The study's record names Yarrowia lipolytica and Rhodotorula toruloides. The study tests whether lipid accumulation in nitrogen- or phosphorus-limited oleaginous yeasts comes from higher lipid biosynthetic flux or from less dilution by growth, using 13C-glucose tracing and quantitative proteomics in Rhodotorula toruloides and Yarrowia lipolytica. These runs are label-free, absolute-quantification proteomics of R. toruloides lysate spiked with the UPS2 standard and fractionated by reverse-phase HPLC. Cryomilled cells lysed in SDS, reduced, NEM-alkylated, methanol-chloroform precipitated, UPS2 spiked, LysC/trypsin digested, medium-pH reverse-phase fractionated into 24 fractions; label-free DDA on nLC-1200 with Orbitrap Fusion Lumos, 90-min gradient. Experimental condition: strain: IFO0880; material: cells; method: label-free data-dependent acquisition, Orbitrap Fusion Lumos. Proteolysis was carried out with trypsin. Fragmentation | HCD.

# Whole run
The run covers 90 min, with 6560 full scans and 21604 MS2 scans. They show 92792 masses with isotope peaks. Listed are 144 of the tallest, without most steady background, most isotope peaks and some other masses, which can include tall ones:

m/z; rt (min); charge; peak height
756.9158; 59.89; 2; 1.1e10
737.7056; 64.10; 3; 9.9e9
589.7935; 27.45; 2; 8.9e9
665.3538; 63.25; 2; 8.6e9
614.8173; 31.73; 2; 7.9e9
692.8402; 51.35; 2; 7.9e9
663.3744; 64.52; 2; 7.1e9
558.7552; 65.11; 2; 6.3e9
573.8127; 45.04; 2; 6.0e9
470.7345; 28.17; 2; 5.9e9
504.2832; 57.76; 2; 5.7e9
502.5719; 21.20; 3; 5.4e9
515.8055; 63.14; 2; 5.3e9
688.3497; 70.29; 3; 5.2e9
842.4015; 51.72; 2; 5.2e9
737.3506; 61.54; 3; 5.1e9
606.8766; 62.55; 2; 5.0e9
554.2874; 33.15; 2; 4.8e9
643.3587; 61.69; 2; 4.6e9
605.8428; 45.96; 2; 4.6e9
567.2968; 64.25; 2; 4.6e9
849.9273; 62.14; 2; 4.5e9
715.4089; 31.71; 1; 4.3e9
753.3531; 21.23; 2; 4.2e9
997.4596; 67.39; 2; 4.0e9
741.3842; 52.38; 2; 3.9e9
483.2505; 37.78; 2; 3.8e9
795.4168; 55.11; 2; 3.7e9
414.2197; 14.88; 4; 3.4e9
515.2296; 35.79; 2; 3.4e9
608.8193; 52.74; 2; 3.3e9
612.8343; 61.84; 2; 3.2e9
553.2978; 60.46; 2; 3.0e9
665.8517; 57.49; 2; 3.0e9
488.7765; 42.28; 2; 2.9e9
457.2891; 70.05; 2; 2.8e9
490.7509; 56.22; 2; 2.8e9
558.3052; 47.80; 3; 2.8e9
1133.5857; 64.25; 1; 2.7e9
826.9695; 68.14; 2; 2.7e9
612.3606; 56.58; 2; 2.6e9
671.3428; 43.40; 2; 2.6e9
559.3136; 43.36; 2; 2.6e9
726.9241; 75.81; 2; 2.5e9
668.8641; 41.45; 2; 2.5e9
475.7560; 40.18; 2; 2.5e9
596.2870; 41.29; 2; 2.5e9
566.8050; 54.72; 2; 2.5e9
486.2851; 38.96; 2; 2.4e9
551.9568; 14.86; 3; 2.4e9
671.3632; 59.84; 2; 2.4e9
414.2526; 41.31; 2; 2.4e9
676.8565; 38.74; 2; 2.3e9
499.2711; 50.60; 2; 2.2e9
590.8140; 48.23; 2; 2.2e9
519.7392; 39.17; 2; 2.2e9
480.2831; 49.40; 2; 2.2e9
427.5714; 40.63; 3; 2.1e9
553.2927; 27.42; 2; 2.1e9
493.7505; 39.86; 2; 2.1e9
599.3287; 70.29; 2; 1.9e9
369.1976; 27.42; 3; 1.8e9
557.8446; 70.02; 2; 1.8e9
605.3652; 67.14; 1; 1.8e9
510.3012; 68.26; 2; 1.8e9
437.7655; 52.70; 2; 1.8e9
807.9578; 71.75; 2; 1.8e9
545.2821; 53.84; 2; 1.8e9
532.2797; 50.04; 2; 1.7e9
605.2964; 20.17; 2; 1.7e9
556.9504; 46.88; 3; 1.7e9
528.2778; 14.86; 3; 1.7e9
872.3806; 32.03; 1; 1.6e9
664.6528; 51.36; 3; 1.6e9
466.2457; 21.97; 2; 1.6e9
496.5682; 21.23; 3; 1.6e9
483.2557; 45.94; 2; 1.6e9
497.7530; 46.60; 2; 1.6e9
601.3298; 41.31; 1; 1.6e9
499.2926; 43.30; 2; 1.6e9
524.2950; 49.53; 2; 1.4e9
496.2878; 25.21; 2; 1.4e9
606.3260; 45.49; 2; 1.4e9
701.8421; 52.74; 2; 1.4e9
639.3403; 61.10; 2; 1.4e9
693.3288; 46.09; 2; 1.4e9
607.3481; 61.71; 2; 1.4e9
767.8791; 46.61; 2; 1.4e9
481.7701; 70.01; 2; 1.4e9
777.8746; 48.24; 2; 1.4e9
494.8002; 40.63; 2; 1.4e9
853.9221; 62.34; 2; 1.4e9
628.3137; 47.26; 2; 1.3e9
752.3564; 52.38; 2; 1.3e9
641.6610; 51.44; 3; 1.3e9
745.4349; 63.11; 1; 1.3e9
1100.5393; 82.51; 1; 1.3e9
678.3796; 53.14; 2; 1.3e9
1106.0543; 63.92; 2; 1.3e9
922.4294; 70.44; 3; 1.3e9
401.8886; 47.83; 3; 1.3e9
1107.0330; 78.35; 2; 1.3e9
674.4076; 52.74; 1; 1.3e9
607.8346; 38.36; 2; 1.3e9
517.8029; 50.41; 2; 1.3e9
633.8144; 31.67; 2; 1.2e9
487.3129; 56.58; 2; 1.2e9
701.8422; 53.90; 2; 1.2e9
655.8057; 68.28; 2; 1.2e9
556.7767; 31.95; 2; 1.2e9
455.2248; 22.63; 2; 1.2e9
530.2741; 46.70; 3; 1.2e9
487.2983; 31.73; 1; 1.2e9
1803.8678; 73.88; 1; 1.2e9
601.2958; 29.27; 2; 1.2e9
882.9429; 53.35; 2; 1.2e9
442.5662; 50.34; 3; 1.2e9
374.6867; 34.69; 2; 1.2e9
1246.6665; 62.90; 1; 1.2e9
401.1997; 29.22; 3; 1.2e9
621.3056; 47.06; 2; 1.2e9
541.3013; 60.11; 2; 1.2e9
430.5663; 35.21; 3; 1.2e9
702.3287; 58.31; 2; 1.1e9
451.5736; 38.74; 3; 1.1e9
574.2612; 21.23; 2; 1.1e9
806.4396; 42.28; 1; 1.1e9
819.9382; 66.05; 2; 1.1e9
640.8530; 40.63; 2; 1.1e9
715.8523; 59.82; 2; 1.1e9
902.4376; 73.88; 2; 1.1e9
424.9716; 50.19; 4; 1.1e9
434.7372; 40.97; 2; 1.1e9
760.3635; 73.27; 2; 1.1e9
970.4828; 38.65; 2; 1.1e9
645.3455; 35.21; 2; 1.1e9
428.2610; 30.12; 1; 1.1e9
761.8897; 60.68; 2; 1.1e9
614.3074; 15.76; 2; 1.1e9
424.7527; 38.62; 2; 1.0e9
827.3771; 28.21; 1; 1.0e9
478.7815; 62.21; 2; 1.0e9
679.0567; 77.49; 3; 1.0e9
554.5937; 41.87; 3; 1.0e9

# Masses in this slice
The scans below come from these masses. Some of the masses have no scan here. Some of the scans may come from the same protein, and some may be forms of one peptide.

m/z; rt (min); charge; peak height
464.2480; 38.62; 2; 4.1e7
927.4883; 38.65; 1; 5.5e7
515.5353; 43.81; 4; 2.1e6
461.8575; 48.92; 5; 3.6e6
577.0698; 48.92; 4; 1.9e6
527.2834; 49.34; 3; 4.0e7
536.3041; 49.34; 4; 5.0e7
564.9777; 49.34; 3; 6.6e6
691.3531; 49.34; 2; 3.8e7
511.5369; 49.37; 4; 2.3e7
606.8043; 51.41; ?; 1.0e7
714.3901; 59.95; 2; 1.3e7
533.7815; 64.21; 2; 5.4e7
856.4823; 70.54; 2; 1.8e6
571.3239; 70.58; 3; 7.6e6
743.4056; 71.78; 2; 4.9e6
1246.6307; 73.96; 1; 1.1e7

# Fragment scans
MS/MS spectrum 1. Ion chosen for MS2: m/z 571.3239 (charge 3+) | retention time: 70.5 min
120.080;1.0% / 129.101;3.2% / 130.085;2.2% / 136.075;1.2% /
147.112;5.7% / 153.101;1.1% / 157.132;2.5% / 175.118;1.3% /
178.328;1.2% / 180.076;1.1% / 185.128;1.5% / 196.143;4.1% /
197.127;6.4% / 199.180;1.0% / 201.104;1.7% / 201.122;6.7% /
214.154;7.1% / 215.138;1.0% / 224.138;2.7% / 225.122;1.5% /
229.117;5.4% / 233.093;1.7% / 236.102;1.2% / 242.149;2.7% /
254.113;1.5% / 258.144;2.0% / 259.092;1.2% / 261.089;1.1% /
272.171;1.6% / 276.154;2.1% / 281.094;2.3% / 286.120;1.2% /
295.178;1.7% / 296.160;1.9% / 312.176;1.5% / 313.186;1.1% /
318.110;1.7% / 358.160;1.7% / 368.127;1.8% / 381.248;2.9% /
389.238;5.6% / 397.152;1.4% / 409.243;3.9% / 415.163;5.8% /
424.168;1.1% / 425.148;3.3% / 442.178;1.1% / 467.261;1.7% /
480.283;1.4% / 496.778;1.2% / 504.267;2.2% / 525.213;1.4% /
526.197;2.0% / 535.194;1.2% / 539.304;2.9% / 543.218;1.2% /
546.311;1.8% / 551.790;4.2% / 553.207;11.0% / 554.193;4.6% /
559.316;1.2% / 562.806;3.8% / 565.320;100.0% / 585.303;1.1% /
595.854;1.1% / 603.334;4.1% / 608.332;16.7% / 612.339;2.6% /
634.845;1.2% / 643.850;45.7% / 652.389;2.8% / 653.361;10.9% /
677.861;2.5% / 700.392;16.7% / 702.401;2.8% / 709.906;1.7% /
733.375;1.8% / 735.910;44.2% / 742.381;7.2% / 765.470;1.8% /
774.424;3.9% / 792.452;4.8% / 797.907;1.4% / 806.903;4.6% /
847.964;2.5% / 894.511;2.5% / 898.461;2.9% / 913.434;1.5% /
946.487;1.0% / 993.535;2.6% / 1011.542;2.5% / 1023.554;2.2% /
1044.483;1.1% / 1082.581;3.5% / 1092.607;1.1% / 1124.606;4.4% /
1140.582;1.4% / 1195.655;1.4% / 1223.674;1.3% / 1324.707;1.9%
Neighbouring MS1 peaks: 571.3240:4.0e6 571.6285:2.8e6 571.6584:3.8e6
Sequence: QLALALRDEVVDLEK (99%)
Protein: 5-methyltetrahydropteroyltriglutamate--homocysteine S-methyltransferase (AAT19DRAFT_9825, A0A2T0A131)
Ion assignments: 147.11 = y1 | 276.15 = y2 | 389.24 = y3 | 504.27 = y4 | 603.33 = y5 | 702.40 = y6 | 551.79 = y9^2+ | 608.33 = y10^2+ | 643.85 = y11^2+ | 700.39 = y12^2+ | 467.26 = y12^3+ | 735.91 = y13^2+ | 792.45 = y14^2+ | 242.15 = b2 | 313.19 = b3 | 129.10 = y1-H2O | 130.09 = y1-NH3 | 258.14 = y2-H2O | 634.85 = y11-H2O^2+ | 224.14 = b2-H2O | 225.12 = b2-NH3 | 295.18 = b3-H2O | 296.16 = b3-NH3 | 409.24 = b4-NH3 | 480.28 = b5-NH3 | 993.54 = b9-NH3 | 496.78 = b9-H2O^2+ | 1092.61 = b10-NH3 | 546.31 = b10-H2O^2+ | 653.36 = b12-H2O^2+ | 709.91 = b13-H2O^2+ | 774.42 = b14-H2O^2+ | 214.15 = a2 | 565.32 = precursor-H2O^3+ | 157.13 = int(LA-CO) | 185.13 = int(LA) | 201.12 = int(EV-CO) | 229.12 = int(EV) | 358.16 = int(DLE)

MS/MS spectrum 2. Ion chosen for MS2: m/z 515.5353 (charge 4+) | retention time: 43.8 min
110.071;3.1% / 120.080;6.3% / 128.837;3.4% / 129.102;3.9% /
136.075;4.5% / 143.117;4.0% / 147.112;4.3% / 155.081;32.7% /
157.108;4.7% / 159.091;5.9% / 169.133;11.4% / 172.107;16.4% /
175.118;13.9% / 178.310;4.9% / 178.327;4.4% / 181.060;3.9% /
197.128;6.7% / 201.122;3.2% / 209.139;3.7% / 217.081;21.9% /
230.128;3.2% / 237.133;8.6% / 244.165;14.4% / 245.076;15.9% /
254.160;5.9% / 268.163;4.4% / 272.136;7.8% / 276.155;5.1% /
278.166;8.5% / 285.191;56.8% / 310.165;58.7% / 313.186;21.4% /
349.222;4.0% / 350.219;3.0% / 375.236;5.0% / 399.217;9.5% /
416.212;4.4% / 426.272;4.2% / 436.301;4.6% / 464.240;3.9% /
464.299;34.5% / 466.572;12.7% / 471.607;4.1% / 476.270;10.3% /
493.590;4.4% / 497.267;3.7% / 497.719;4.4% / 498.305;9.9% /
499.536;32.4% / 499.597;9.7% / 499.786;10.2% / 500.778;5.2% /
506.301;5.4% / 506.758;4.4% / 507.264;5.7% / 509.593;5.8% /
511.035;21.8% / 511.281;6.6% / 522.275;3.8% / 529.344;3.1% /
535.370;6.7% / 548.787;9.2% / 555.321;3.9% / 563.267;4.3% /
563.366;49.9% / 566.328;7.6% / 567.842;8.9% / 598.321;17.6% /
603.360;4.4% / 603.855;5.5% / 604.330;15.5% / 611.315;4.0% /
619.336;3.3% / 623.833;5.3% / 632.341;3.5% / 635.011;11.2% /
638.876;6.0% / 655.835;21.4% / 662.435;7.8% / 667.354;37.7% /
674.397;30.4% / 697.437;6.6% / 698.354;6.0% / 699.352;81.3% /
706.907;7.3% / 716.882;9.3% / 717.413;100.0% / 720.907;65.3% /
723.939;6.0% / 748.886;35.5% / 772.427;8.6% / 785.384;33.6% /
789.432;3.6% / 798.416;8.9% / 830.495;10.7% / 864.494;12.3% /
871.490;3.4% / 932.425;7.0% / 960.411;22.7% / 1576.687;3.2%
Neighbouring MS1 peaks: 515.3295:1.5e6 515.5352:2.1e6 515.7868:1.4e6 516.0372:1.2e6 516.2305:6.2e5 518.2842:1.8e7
Sequence: RPPIVVSDVSRPHPM(+15.99)TVR (99%)
Protein: 5-methyltetrahydropteroyltriglutamate--homocysteine S-methyltransferase (AAT19DRAFT_9825, A0A2T0A131)
Ion assignments: 175.12 = y1 | 375.24 = y3 | 522.28 = y4 | 310.17 = y5^2+ | 548.79 = y9^2+ | 598.32 = y10^2+ | 399.22 = y10^3+ | 655.84 = y11^2+ | 699.35 = y12^2+ | 466.57 = y12^3+ | 748.89 = y13^2+ | 499.60 = y13^3+ | 798.42 = y14^2+ | 635.01 = y17^3+ | 254.16 = b2 | 464.30 = b4 | 563.37 = b5 | 662.44 = b6 | 864.49 = b8 | 603.86 = b11^2+ | 720.91 = b13^2+ | 157.11 = y1-H2O | 555.32 = y5-CH4SO | 278.17 = y5-CH4SO^2+ | 789.43 = y7-CH4SO | 623.83 = y11-CH4SO^2+ | 667.35 = y12-CH4SO^2+ | 716.88 = y13-CH4SO^2+ | 237.13 = b2-NH3 | 436.30 = a4 | 535.37 = a5 | 499.54 = precursor-CH4SO^4+ | 511.04 = precursor-H2O^4+ | 511.28 = precursor-NH3^4+ | 110.07 = H immonium | 499.79 = precursor-CH4SO^4+ 13C

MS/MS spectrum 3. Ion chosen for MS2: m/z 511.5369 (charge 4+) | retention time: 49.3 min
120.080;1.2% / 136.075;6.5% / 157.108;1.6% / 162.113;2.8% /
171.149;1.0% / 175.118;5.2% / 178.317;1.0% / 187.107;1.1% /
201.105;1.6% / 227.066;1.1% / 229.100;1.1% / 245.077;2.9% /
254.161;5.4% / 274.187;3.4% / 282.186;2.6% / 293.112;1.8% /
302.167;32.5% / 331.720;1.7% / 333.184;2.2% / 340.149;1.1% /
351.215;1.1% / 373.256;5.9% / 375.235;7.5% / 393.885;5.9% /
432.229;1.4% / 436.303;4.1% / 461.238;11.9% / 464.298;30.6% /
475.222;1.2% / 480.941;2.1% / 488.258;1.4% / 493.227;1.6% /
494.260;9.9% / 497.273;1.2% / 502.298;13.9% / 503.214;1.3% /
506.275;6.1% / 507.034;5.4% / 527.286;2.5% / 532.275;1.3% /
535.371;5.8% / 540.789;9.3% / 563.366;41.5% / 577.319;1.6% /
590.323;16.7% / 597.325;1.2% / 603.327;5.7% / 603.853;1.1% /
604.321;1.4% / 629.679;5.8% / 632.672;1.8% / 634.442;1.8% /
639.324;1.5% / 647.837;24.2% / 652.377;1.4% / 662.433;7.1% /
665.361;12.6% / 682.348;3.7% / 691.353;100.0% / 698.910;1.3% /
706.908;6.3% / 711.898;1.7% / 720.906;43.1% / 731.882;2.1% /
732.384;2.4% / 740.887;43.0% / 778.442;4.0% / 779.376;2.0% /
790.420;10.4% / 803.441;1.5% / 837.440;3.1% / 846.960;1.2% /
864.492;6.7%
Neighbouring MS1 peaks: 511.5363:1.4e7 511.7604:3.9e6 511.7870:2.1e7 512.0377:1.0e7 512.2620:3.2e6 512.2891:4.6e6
Against scan 2, the neutral mass is about 15.99 Da lighter. Recurring here: that scan's b4, b5, b6, b8, b11^2+, b13^2+, y1 and y3. Shifted by that mass, divided by the ion's charge: that scan's y4 to 506.28, y5^2+ to 302.17, y9^2+ to 540.79, y10^2+ to 590.32, y10^3+ to 393.89.
Sequence: RPPIVVSDVSRPHPMTVR (99%)
Protein: 5-methyltetrahydropteroyltriglutamate--homocysteine S-methyltransferase (AAT19DRAFT_9825, A0A2T0A131)
Ion assignments: 175.12 = y1 | 274.19 = y2 | 375.24 = y3 | 506.28 = y4 | 603.33 = y5 | 302.17 = y5^2+ | 837.44 = y7 | 497.27 = y8^2+ | 540.79 = y9^2+ | 590.32 = y10^2+ | 393.89 = y10^3+ | 647.84 = y11^2+ | 432.23 = y11^3+ | 691.35 = y12^2+ | 461.24 = y12^3+ | 740.89 = y13^2+ | 494.26 = y13^3+ | 790.42 = y14^2+ | 527.29 = y14^3+ | 846.96 = y15^2+ | 597.33 = y16^3+ | 629.68 = y17^3+ | 254.16 = b2 | 351.22 = b3 | 464.30 = b4 | 563.37 = b5 | 282.19 = b5^2+ | 662.43 = b6 | 331.72 = b6^2+ | 864.49 = b8 | 603.85 = b11^2+ | 652.38 = b12^2+ | 720.91 = b13^2+ | 480.94 = b13^3+ | 157.11 = y1-H2O | 532.28 = y9-NH3^2+ | 639.32 = y11-NH3^2+ | 682.35 = y12-H2O^2+ | 731.88 = y13-H2O^2+ | 711.90 = b13-H2O^2+ | 436.30 = a4 | 535.37 = a5 | 634.44 = a6 | 507.03 = precursor-H2O^4+ | 187.11 = int(VS) | 201.11 = int(PM-CO) | 229.10 = int(PM) | 732.38 = y13-H2O^2+ 13C

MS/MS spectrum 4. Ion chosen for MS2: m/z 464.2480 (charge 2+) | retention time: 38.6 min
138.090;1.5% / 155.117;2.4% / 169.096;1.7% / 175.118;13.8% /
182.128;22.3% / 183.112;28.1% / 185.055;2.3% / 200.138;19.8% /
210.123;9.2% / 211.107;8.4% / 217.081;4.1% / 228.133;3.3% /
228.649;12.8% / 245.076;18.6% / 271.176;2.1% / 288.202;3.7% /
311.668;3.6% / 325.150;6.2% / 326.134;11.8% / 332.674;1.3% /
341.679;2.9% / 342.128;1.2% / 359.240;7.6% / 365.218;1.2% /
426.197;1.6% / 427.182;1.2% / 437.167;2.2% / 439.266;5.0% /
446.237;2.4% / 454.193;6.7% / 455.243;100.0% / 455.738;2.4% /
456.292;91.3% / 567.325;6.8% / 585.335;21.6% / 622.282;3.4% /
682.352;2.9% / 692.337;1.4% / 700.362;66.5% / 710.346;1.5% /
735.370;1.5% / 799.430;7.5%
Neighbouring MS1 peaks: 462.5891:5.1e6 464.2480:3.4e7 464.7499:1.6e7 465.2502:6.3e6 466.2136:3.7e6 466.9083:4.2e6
Sequence: QVDEPAIR (99%)
Protein: 5-methyltetrahydropteroyltriglutamate--homocysteine S-methyltransferase (AAT19DRAFT_9825, A0A2T0A131)
Ion assignments: 175.12 = y1 | 288.20 = y2 | 359.24 = y3 | 456.29 = y4 | 228.65 = y4^2+ | 585.34 = y5 | 700.36 = y6 | 799.43 = y7 | 228.13 = b2 | 271.18 = y2-NH3 | 439.27 = y4-NH3 | 567.33 = y5-H2O | 682.35 = y6-H2O | 341.68 = y6-H2O^2+ | 210.12 = b2-H2O | 211.11 = b2-NH3 | 325.15 = b3-H2O | 326.13 = b3-NH3 | 454.19 = b4-H2O | 622.28 = b6-H2O | 735.37 = b7-H2O | 200.14 = a2 | 455.24 = precursor-H2O^2+ | 455.74 = precursor-NH3^2+ | 169.10 = int(PA) | 217.08 = int(DE-CO) | 245.08 = int(DE) | 342.13 = int(DEP)

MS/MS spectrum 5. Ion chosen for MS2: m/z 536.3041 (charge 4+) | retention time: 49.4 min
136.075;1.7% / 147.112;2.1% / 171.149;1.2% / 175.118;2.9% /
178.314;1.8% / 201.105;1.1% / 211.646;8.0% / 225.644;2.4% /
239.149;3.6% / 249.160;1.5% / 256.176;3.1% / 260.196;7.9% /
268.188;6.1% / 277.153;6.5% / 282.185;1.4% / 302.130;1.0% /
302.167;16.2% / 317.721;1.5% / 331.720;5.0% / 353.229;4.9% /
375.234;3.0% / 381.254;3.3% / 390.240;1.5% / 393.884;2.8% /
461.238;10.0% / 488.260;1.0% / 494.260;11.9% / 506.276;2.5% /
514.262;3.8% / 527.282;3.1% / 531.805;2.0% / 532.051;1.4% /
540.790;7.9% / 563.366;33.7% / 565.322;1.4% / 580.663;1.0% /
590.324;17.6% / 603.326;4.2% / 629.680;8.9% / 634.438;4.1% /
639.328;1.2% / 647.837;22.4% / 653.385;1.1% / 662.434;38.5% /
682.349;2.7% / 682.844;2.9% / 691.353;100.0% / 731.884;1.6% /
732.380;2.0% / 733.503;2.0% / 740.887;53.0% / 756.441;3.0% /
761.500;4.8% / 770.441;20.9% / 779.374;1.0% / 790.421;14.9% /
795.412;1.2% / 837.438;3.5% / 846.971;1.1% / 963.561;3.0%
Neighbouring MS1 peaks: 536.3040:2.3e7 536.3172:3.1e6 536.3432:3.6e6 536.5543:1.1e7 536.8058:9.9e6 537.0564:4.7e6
Relative to scan 3, this peptide measures about 99.07 Da heavier. The two peak together, so the shorter may have broken off the longer in the ion source. Shared peaks include scan 3's y12^2+, y12^3+, y13^2+, y13^3+, y14^2+, y14^3+, y15^2+ and y17^3+. Moved by the same mass, divided by the ion's charge: that scan's b2 to 353.23 (b3 here), b4 to 563.37 (b5 here), b5 to 662.43 (b6 here), b5^2+ to 331.72 (b6^2+ here), b6 to 761.50 (b7 here).
Sequence: VRPPIVVSDVSRPHPMTVR (99%)
Protein: 5-methyltetrahydropteroyltriglutamate--homocysteine S-methyltransferase (AAT19DRAFT_9825, A0A2T0A131)
Ion assignments: 175.12 = y1 | 375.23 = y3 | 506.28 = y4 | 603.33 = y5 | 302.17 = y5^2+ | 837.44 = y7 | 540.79 = y9^2+ | 590.32 = y10^2+ | 393.88 = y10^3+ | 647.84 = y11^2+ | 691.35 = y12^2+ | 461.24 = y12^3+ | 740.89 = y13^2+ | 494.26 = y13^3+ | 790.42 = y14^2+ | 527.28 = y14^3+ | 846.97 = y15^2+ | 629.68 = y17^3+ | 256.18 = b2 | 353.23 = b3 | 225.64 = b4^2+ | 563.37 = b5 | 282.19 = b5^2+ | 662.43 = b6 | 331.72 = b6^2+ | 761.50 = b7 | 381.25 = b7^2+ | 963.56 = b9 | 653.39 = b12^2+ | 770.44 = b14^2+ | 488.26 = y4-H2O | 639.33 = y11-NH3^2+ | 682.35 = y12-H2O^2+ | 682.84 = y12-NH3^2+ | 731.88 = y13-H2O^2+ | 732.38 = y13-NH3^2+ | 239.15 = b2-NH3 | 634.44 = a6 | 733.50 = a7 | 531.81 = precursor-H2O^4+ | 532.05 = precursor-NH3^4+

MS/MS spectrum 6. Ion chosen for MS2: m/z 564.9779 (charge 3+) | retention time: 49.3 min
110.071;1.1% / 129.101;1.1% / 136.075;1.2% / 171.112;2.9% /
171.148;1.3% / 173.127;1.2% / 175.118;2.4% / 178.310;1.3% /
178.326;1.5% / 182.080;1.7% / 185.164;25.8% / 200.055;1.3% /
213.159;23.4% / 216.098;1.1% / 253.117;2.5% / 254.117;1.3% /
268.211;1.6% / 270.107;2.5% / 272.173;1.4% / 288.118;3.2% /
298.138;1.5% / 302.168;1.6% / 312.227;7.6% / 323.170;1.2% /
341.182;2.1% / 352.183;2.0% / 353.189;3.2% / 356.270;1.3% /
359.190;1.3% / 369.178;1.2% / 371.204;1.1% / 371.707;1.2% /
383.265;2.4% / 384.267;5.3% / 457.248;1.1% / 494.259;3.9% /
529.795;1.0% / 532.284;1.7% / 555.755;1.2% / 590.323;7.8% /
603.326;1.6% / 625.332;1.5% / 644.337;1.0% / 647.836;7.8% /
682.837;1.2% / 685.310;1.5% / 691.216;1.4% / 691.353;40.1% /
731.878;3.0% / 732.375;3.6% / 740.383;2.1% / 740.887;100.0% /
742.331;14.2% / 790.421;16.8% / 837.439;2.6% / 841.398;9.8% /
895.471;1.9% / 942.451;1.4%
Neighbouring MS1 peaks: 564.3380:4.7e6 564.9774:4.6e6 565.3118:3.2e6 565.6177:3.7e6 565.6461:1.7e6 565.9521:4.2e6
Relative to scan 3, the neutral mass is about 350.21 Da lighter. The two peak together, so the shorter may have broken off the longer in the ion source. Recurring here: scan 3's y5^2+, y7, y10^2+, y11^2+, y12^2+, y13^2+, y13^3+ and y14^2+. Shifted by that mass: that scan's b5 to 213.16 (b2 here), b6 to 312.23 (b3 here).
Sequence: IVVSDVSRPHPMTVR (99%)
Protein: 5-methyltetrahydropteroyltriglutamate--homocysteine S-methyltransferase (AAT19DRAFT_9825, A0A2T0A131)
Ion assignments: 175.12 = y1 | 603.33 = y5 | 302.17 = y5^2+ | 740.38 = y6 | 837.44 = y7 | 590.32 = y10^2+ | 647.84 = y11^2+ | 691.35 = y12^2+ | 740.89 = y13^2+ | 494.26 = y13^3+ | 790.42 = y14^2+ | 213.16 = b2 | 312.23 = b3 | 682.84 = y12-NH3^2+ | 731.88 = y13-H2O^2+ | 732.38 = y13-NH3^2+ | 185.16 = a2 | 110.07 = H immonium

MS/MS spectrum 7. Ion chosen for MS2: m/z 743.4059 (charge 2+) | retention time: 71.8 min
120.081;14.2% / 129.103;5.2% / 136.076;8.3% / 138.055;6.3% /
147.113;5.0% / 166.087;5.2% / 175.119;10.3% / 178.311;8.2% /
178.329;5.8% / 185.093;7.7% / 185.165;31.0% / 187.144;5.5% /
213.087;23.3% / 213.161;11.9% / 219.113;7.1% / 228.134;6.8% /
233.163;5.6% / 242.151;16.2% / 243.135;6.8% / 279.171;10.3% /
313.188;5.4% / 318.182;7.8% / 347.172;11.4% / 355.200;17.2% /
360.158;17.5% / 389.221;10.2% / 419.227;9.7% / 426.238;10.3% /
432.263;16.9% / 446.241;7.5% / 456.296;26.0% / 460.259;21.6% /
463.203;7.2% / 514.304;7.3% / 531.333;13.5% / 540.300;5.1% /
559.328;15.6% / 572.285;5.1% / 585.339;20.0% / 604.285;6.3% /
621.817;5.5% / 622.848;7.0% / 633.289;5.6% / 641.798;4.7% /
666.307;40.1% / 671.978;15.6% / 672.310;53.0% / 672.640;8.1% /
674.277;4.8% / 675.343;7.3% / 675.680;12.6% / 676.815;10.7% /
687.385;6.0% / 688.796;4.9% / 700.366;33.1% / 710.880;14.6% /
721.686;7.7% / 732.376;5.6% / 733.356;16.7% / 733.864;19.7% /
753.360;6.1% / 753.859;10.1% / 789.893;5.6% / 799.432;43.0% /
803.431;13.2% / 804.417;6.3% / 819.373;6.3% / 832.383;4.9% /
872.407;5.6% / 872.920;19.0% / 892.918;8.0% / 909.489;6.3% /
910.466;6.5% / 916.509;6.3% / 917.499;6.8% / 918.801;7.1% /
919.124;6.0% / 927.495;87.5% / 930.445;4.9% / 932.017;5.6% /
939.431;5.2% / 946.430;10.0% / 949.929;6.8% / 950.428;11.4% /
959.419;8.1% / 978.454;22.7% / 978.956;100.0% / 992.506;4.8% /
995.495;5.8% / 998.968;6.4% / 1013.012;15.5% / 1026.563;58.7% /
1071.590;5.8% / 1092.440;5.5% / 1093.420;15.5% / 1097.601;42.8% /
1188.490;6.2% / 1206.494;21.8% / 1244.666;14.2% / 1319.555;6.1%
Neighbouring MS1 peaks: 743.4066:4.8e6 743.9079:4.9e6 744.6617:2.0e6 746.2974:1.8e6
Relative to scan 4, this peptide measures about 558.32 Da heavier. Shared peaks include that scan's y1, y4, y5, y6 and y7.
Sequence: AGIFAVQVDEPAIR (99%)
Protein: 5-methyltetrahydropteroyltriglutamate--homocysteine S-methyltransferase (AAT19DRAFT_9825, A0A2T0A131)
Ion assignments: 175.12 = y1 | 456.30 = y4 | 585.34 = y5 | 700.37 = y6 | 799.43 = y7 | 927.50 = y8 | 1026.56 = y9 | 1097.60 = y10 | 1244.67 = y11 | 242.15 = b3 | 389.22 = b4 | 460.26 = b5 | 559.33 = b6 | 687.39 = b7 | 909.49 = y8-H2O | 910.47 = y8-NH3 | 540.30 = y10-H2O^2+ | 432.26 = a5 | 531.33 = a6 | 318.18 = int(GIF) | 446.24 = int(FAVQ) | 120.08 = F immonium

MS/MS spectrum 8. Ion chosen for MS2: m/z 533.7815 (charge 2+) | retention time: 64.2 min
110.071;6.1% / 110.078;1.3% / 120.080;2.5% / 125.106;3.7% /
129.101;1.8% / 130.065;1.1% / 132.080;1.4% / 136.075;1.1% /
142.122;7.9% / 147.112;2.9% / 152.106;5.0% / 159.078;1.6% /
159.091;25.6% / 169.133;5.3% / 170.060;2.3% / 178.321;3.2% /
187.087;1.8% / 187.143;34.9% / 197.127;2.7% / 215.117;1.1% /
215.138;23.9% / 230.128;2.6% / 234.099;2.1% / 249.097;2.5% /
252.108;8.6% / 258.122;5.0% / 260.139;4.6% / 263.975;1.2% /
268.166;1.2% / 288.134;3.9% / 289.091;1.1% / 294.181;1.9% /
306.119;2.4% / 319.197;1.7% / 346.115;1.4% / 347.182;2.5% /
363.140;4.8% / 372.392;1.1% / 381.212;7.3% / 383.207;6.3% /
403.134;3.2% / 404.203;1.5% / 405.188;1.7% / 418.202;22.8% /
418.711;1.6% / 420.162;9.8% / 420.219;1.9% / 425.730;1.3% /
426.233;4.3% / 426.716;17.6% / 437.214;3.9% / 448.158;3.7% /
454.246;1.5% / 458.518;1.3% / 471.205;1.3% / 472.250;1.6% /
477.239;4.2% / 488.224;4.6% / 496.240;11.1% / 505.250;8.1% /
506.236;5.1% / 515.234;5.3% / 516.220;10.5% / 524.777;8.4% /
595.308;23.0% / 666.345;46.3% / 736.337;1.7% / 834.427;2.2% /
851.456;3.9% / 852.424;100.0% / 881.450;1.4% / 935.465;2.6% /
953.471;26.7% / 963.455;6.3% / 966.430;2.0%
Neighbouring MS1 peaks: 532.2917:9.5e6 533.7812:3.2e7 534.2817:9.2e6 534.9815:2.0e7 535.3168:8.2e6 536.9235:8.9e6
Sequence: LTWAVDSFK (99%)
Protein: 5-methyltetrahydropteroyltriglutamate--homocysteine S-methyltransferase (AAT19DRAFT_9825, A0A2T0A131)
Ion assignments: 147.11 = y1 | 294.18 = y2 | 381.21 = y3 | 496.24 = y4 | 595.31 = y5 | 666.35 = y6 | 852.42 = y7 | 426.72 = y7^2+ | 953.47 = y8 | 477.24 = y8^2+ | 215.14 = b2 | 472.25 = b4 | 129.10 = y1-H2O | 418.20 = y7-NH3^2+ | 935.47 = y8-H2O | 197.13 = b2-H2O | 383.21 = b3-H2O | 454.25 = b4-H2O | 187.14 = a2 | 524.78 = precursor-H2O^2+ | 230.13 = int(WA-CO) | 258.12 = int(WA) | 260.14 = int(TW-CO) | 288.13 = int(TW) | 120.08 = F immonium | 159.09 = W immonium

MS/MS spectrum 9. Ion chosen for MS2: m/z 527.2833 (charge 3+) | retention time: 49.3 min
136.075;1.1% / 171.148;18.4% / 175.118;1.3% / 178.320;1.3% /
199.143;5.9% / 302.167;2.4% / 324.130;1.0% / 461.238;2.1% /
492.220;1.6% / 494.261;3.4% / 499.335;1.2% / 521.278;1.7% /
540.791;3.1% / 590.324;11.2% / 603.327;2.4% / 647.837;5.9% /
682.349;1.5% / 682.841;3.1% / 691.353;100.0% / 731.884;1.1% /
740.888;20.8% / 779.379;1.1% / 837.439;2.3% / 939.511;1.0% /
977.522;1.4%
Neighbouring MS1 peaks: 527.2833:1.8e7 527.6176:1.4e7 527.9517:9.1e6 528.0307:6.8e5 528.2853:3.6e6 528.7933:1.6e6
Against scan 6, this peptide measures about 113.08 Da lighter. The two peak together, so the shorter may have broken off the longer in the ion source. The peaks in common include that scan's y5, y5^2+, y7, y10^2+, y11^2+, y12^2+, y13^2+ and y13^3+. Moved by the same mass: scan 6's b3 to 199.14 (b2 here).
Sequence: VVSDVSRPHPMTVR (99%)
Protein: 5-methyltetrahydropteroyltriglutamate--homocysteine S-methyltransferase (AAT19DRAFT_9825, A0A2T0A131)
Ion assignments: 175.12 = y1 | 603.33 = y5 | 302.17 = y5^2+ | 837.44 = y7 | 540.79 = y9^2+ | 590.32 = y10^2+ | 647.84 = y11^2+ | 691.35 = y12^2+ | 461.24 = y12^3+ | 740.89 = y13^2+ | 494.26 = y13^3+ | 199.14 = b2 | 977.52 = b9 | 682.35 = y12-H2O^2+ | 682.84 = y12-NH3^2+ | 731.88 = y13-H2O^2+ | 171.15 = a2 | 521.28 = precursor-H2O^3+

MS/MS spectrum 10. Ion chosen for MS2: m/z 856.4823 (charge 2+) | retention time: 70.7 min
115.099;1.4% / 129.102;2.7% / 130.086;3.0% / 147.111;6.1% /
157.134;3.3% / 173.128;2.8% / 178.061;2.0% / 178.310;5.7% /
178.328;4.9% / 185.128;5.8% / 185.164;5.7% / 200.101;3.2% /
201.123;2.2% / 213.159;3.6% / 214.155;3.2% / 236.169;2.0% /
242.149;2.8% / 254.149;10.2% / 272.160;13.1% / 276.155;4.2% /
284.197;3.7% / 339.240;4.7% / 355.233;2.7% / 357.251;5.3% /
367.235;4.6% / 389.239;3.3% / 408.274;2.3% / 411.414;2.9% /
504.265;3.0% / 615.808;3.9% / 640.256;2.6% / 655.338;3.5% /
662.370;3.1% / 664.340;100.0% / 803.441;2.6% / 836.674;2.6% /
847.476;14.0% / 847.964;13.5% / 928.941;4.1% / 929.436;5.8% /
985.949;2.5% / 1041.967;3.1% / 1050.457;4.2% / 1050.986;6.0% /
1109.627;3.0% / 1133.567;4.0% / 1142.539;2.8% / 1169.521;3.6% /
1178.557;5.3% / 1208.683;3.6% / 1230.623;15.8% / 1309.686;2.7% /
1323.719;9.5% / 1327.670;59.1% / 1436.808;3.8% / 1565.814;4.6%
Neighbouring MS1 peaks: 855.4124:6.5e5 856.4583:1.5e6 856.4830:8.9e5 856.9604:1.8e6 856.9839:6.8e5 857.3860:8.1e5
The same neutral mass as scan 1, at another charge and at about the same time. Shared peaks include that scan's b2, y1, y2, y3 and y4.
Sequence: QLALALRDEVVDLEK (90%)
Protein: 5-methyltetrahydropteroyltriglutamate--homocysteine S-methyltransferase (AAT19DRAFT_9825, A0A2T0A131)
Ion assignments: 147.11 = y1 | 276.16 = y2 | 389.24 = y3 | 504.27 = y4 | 242.15 = b2 | 1109.63 = b10 | 1323.72 = b12 | 662.37 = b12^2+ | 1436.81 = b13 | 129.10 = y1-H2O | 130.09 = y1-NH3 | 929.44 = y8-NH3 | 214.16 = a2 | 847.48 = precursor-H2O^2+ | 847.96 = precursor-NH3^2+

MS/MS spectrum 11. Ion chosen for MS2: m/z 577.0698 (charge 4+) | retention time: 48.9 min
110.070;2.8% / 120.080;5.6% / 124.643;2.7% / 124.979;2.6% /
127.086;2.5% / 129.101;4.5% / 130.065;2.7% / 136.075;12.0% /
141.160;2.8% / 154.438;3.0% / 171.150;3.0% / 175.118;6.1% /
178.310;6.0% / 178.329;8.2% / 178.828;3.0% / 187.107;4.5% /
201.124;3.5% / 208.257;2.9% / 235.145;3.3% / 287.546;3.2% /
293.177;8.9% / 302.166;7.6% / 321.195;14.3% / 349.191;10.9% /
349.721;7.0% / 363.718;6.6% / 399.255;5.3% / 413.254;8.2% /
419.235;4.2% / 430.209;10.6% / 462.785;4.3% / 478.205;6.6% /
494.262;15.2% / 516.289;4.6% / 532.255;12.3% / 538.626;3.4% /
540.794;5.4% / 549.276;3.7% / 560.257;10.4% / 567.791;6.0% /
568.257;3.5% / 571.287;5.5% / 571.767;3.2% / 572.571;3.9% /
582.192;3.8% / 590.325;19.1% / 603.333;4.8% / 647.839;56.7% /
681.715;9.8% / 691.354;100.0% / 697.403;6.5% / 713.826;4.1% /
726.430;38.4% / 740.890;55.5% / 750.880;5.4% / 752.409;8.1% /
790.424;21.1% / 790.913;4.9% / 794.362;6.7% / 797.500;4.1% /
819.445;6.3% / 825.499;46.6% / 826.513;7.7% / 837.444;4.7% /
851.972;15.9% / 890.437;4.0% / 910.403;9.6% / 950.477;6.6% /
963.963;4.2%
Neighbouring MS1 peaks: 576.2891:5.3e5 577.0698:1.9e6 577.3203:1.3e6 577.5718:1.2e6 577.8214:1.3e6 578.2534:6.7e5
Compared with scan 5, this peptide measures about 163.06 Da heavier. The peaks in common include that scan's y7, y9^2+, y10^2+, y11^2+, y12^2+, y13^2+, y13^3+ and y14^2+. Moved by the same mass, divided by the ion's charge: scan 5's b2 to 419.24 (b3 here), b3 to 516.29 (b4 here), b5 to 726.43 (b6 here), b5^2+ to 363.72 (b6^2+ here), b6 to 825.50 (b7 here).
Sequence: YVRPPIVVSDVSRPHPMTVR (99%)
Protein: 5-methyltetrahydropteroyltriglutamate--homocysteine S-methyltransferase (AAT19DRAFT_9825, A0A2T0A131)
Ion assignments: 175.12 = y1 | 603.33 = y5 | 302.17 = y5^2+ | 837.44 = y7 | 540.79 = y9^2+ | 590.33 = y10^2+ | 647.84 = y11^2+ | 691.35 = y12^2+ | 740.89 = y13^2+ | 494.26 = y13^3+ | 790.42 = y14^2+ | 681.72 = y18^3+ | 419.24 = b3 | 516.29 = b4 | 726.43 = b6 | 363.72 = b6^2+ | 825.50 = b7 | 413.25 = b7^2+ | 462.79 = b8^2+ | 851.97 = b15^2+ | 235.15 = a2 | 797.50 = a7 | 572.57 = precursor-H2O^4+ | 187.11 = int(VS) | 201.12 = int(TV) | 110.07 = H immonium | 136.08 = Y immonium

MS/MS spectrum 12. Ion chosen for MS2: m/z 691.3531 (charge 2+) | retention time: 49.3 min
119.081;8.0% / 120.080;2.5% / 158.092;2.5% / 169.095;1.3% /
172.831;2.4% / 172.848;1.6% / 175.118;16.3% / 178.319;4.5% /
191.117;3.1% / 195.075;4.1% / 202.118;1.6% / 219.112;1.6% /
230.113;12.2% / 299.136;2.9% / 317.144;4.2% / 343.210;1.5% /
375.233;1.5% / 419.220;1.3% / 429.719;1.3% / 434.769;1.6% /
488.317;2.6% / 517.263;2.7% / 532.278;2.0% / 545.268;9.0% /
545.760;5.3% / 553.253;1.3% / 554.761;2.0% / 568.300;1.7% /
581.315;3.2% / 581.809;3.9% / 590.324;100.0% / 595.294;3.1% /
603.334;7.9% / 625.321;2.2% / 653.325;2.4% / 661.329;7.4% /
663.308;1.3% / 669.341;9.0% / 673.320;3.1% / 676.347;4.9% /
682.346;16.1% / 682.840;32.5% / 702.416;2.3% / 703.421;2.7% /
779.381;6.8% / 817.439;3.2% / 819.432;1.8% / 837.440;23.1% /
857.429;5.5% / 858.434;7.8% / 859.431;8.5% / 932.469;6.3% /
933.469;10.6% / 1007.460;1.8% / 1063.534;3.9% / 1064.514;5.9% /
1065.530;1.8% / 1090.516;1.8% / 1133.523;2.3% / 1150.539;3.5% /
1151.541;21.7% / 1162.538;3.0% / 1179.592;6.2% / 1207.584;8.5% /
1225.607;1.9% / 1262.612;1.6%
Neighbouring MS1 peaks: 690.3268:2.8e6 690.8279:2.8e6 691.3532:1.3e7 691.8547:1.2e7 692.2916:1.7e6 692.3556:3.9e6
Relative to scan 9, the neutral mass is about 198.14 Da lighter. The two peak together, so the shorter may have broken off the longer in the ion source. Recurring here: that scan's y1, y5, y7 and y10^2+. Moved by the same mass: that scan's b9 to 779.38 (b7 here).
Sequence: SDVSRPHPMTVR (99%)
Protein: 5-methyltetrahydropteroyltriglutamate--homocysteine S-methyltransferase (AAT19DRAFT_9825, A0A2T0A131)
Ion assignments: 175.12 = y1 | 375.23 = y3 | 603.33 = y5 | 837.44 = y7 | 419.22 = y7^2+ | 590.32 = y10^2+ | 545.27 = b5 | 779.38 = b7 | 1007.46 = b9 | 554.76 = b10^2+ | 1207.58 = b11 | 158.09 = y1-NH3 | 819.43 = y7-H2O | 1063.53 = y9-NH3 | 532.28 = y9-NH3^2+ | 581.32 = y10-H2O^2+ | 581.81 = y10-NH3^2+ | 858.43 = b8-H2O | 429.72 = b8-H2O^2+ | 1090.52 = b10-H2O | 545.76 = b10-H2O^2+ | 595.29 = b11-H2O^2+ | 1179.59 = a11 | 682.35 = precursor-H2O^2+ | 682.84 = precursor-NH3^2+ | 343.21 = int(VSR) | 859.43 = b8-H2O 13C

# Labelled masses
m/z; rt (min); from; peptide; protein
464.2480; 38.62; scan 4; QVDEPAIR; 5-methyltetrahydropteroyltriglutamate--homocysteine S-methyltransferase (A0A2T0A131)
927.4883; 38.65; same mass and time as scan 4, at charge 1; QVDEPAIR; 5-methyltetrahydropteroyltriglutamate--homocysteine S-methyltransferase (A0A2T0A131)
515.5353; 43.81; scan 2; RPPIVVSDVSRPHPM(+15.99)TVR; 5-methyltetrahydropteroyltriglutamate--homocysteine S-methyltransferase (A0A2T0A131)
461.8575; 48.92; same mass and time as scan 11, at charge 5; YVRPPIVVSDVSRPHPMTVR; 5-methyltetrahydropteroyltriglutamate--homocysteine S-methyltransferase (A0A2T0A131)
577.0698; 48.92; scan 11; YVRPPIVVSDVSRPHPMTVR; 5-methyltetrahydropteroyltriglutamate--homocysteine S-methyltransferase (A0A2T0A131)
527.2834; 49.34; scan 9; VVSDVSRPHPMTVR; 5-methyltetrahydropteroyltriglutamate--homocysteine S-methyltransferase (A0A2T0A131)
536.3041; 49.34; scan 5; VRPPIVVSDVSRPHPMTVR; 5-methyltetrahydropteroyltriglutamate--homocysteine S-methyltransferase (A0A2T0A131)
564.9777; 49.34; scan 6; IVVSDVSRPHPMTVR; 5-methyltetrahydropteroyltriglutamate--homocysteine S-methyltransferase (A0A2T0A131)
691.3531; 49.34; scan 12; SDVSRPHPMTVR; 5-methyltetrahydropteroyltriglutamate--homocysteine S-methyltransferase (A0A2T0A131)
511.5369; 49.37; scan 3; RPPIVVSDVSRPHPMTVR; 5-methyltetrahydropteroyltriglutamate--homocysteine S-methyltransferase (A0A2T0A131)
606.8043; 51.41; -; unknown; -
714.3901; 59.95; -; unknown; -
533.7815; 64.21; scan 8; LTWAVDSFK; 5-methyltetrahydropteroyltriglutamate--homocysteine S-methyltransferase (A0A2T0A131)
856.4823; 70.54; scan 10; QLALALRDEVVDLEK; 5-methyltetrahydropteroyltriglutamate--homocysteine S-methyltransferase (A0A2T0A131)
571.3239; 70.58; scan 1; QLALALRDEVVDLEK; 5-methyltetrahydropteroyltriglutamate--homocysteine S-methyltransferase (A0A2T0A131)
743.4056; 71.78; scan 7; AGIFAVQVDEPAIR; 5-methyltetrahydropteroyltriglutamate--homocysteine S-methyltransferase (A0A2T0A131)
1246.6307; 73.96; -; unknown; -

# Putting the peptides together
- Scans 1, 2, 3, 4, 5, 6, 7, 8, 9, 10, 11 and 12: 10 peptides of 5-methyltetrahydropteroyltriglutamate--homocysteine S-methyltransferase (AAT19DRAFT_9825, A0A2T0A131). These scans cover residues 527-546, 587-615 and 629-637 of its 767 residues.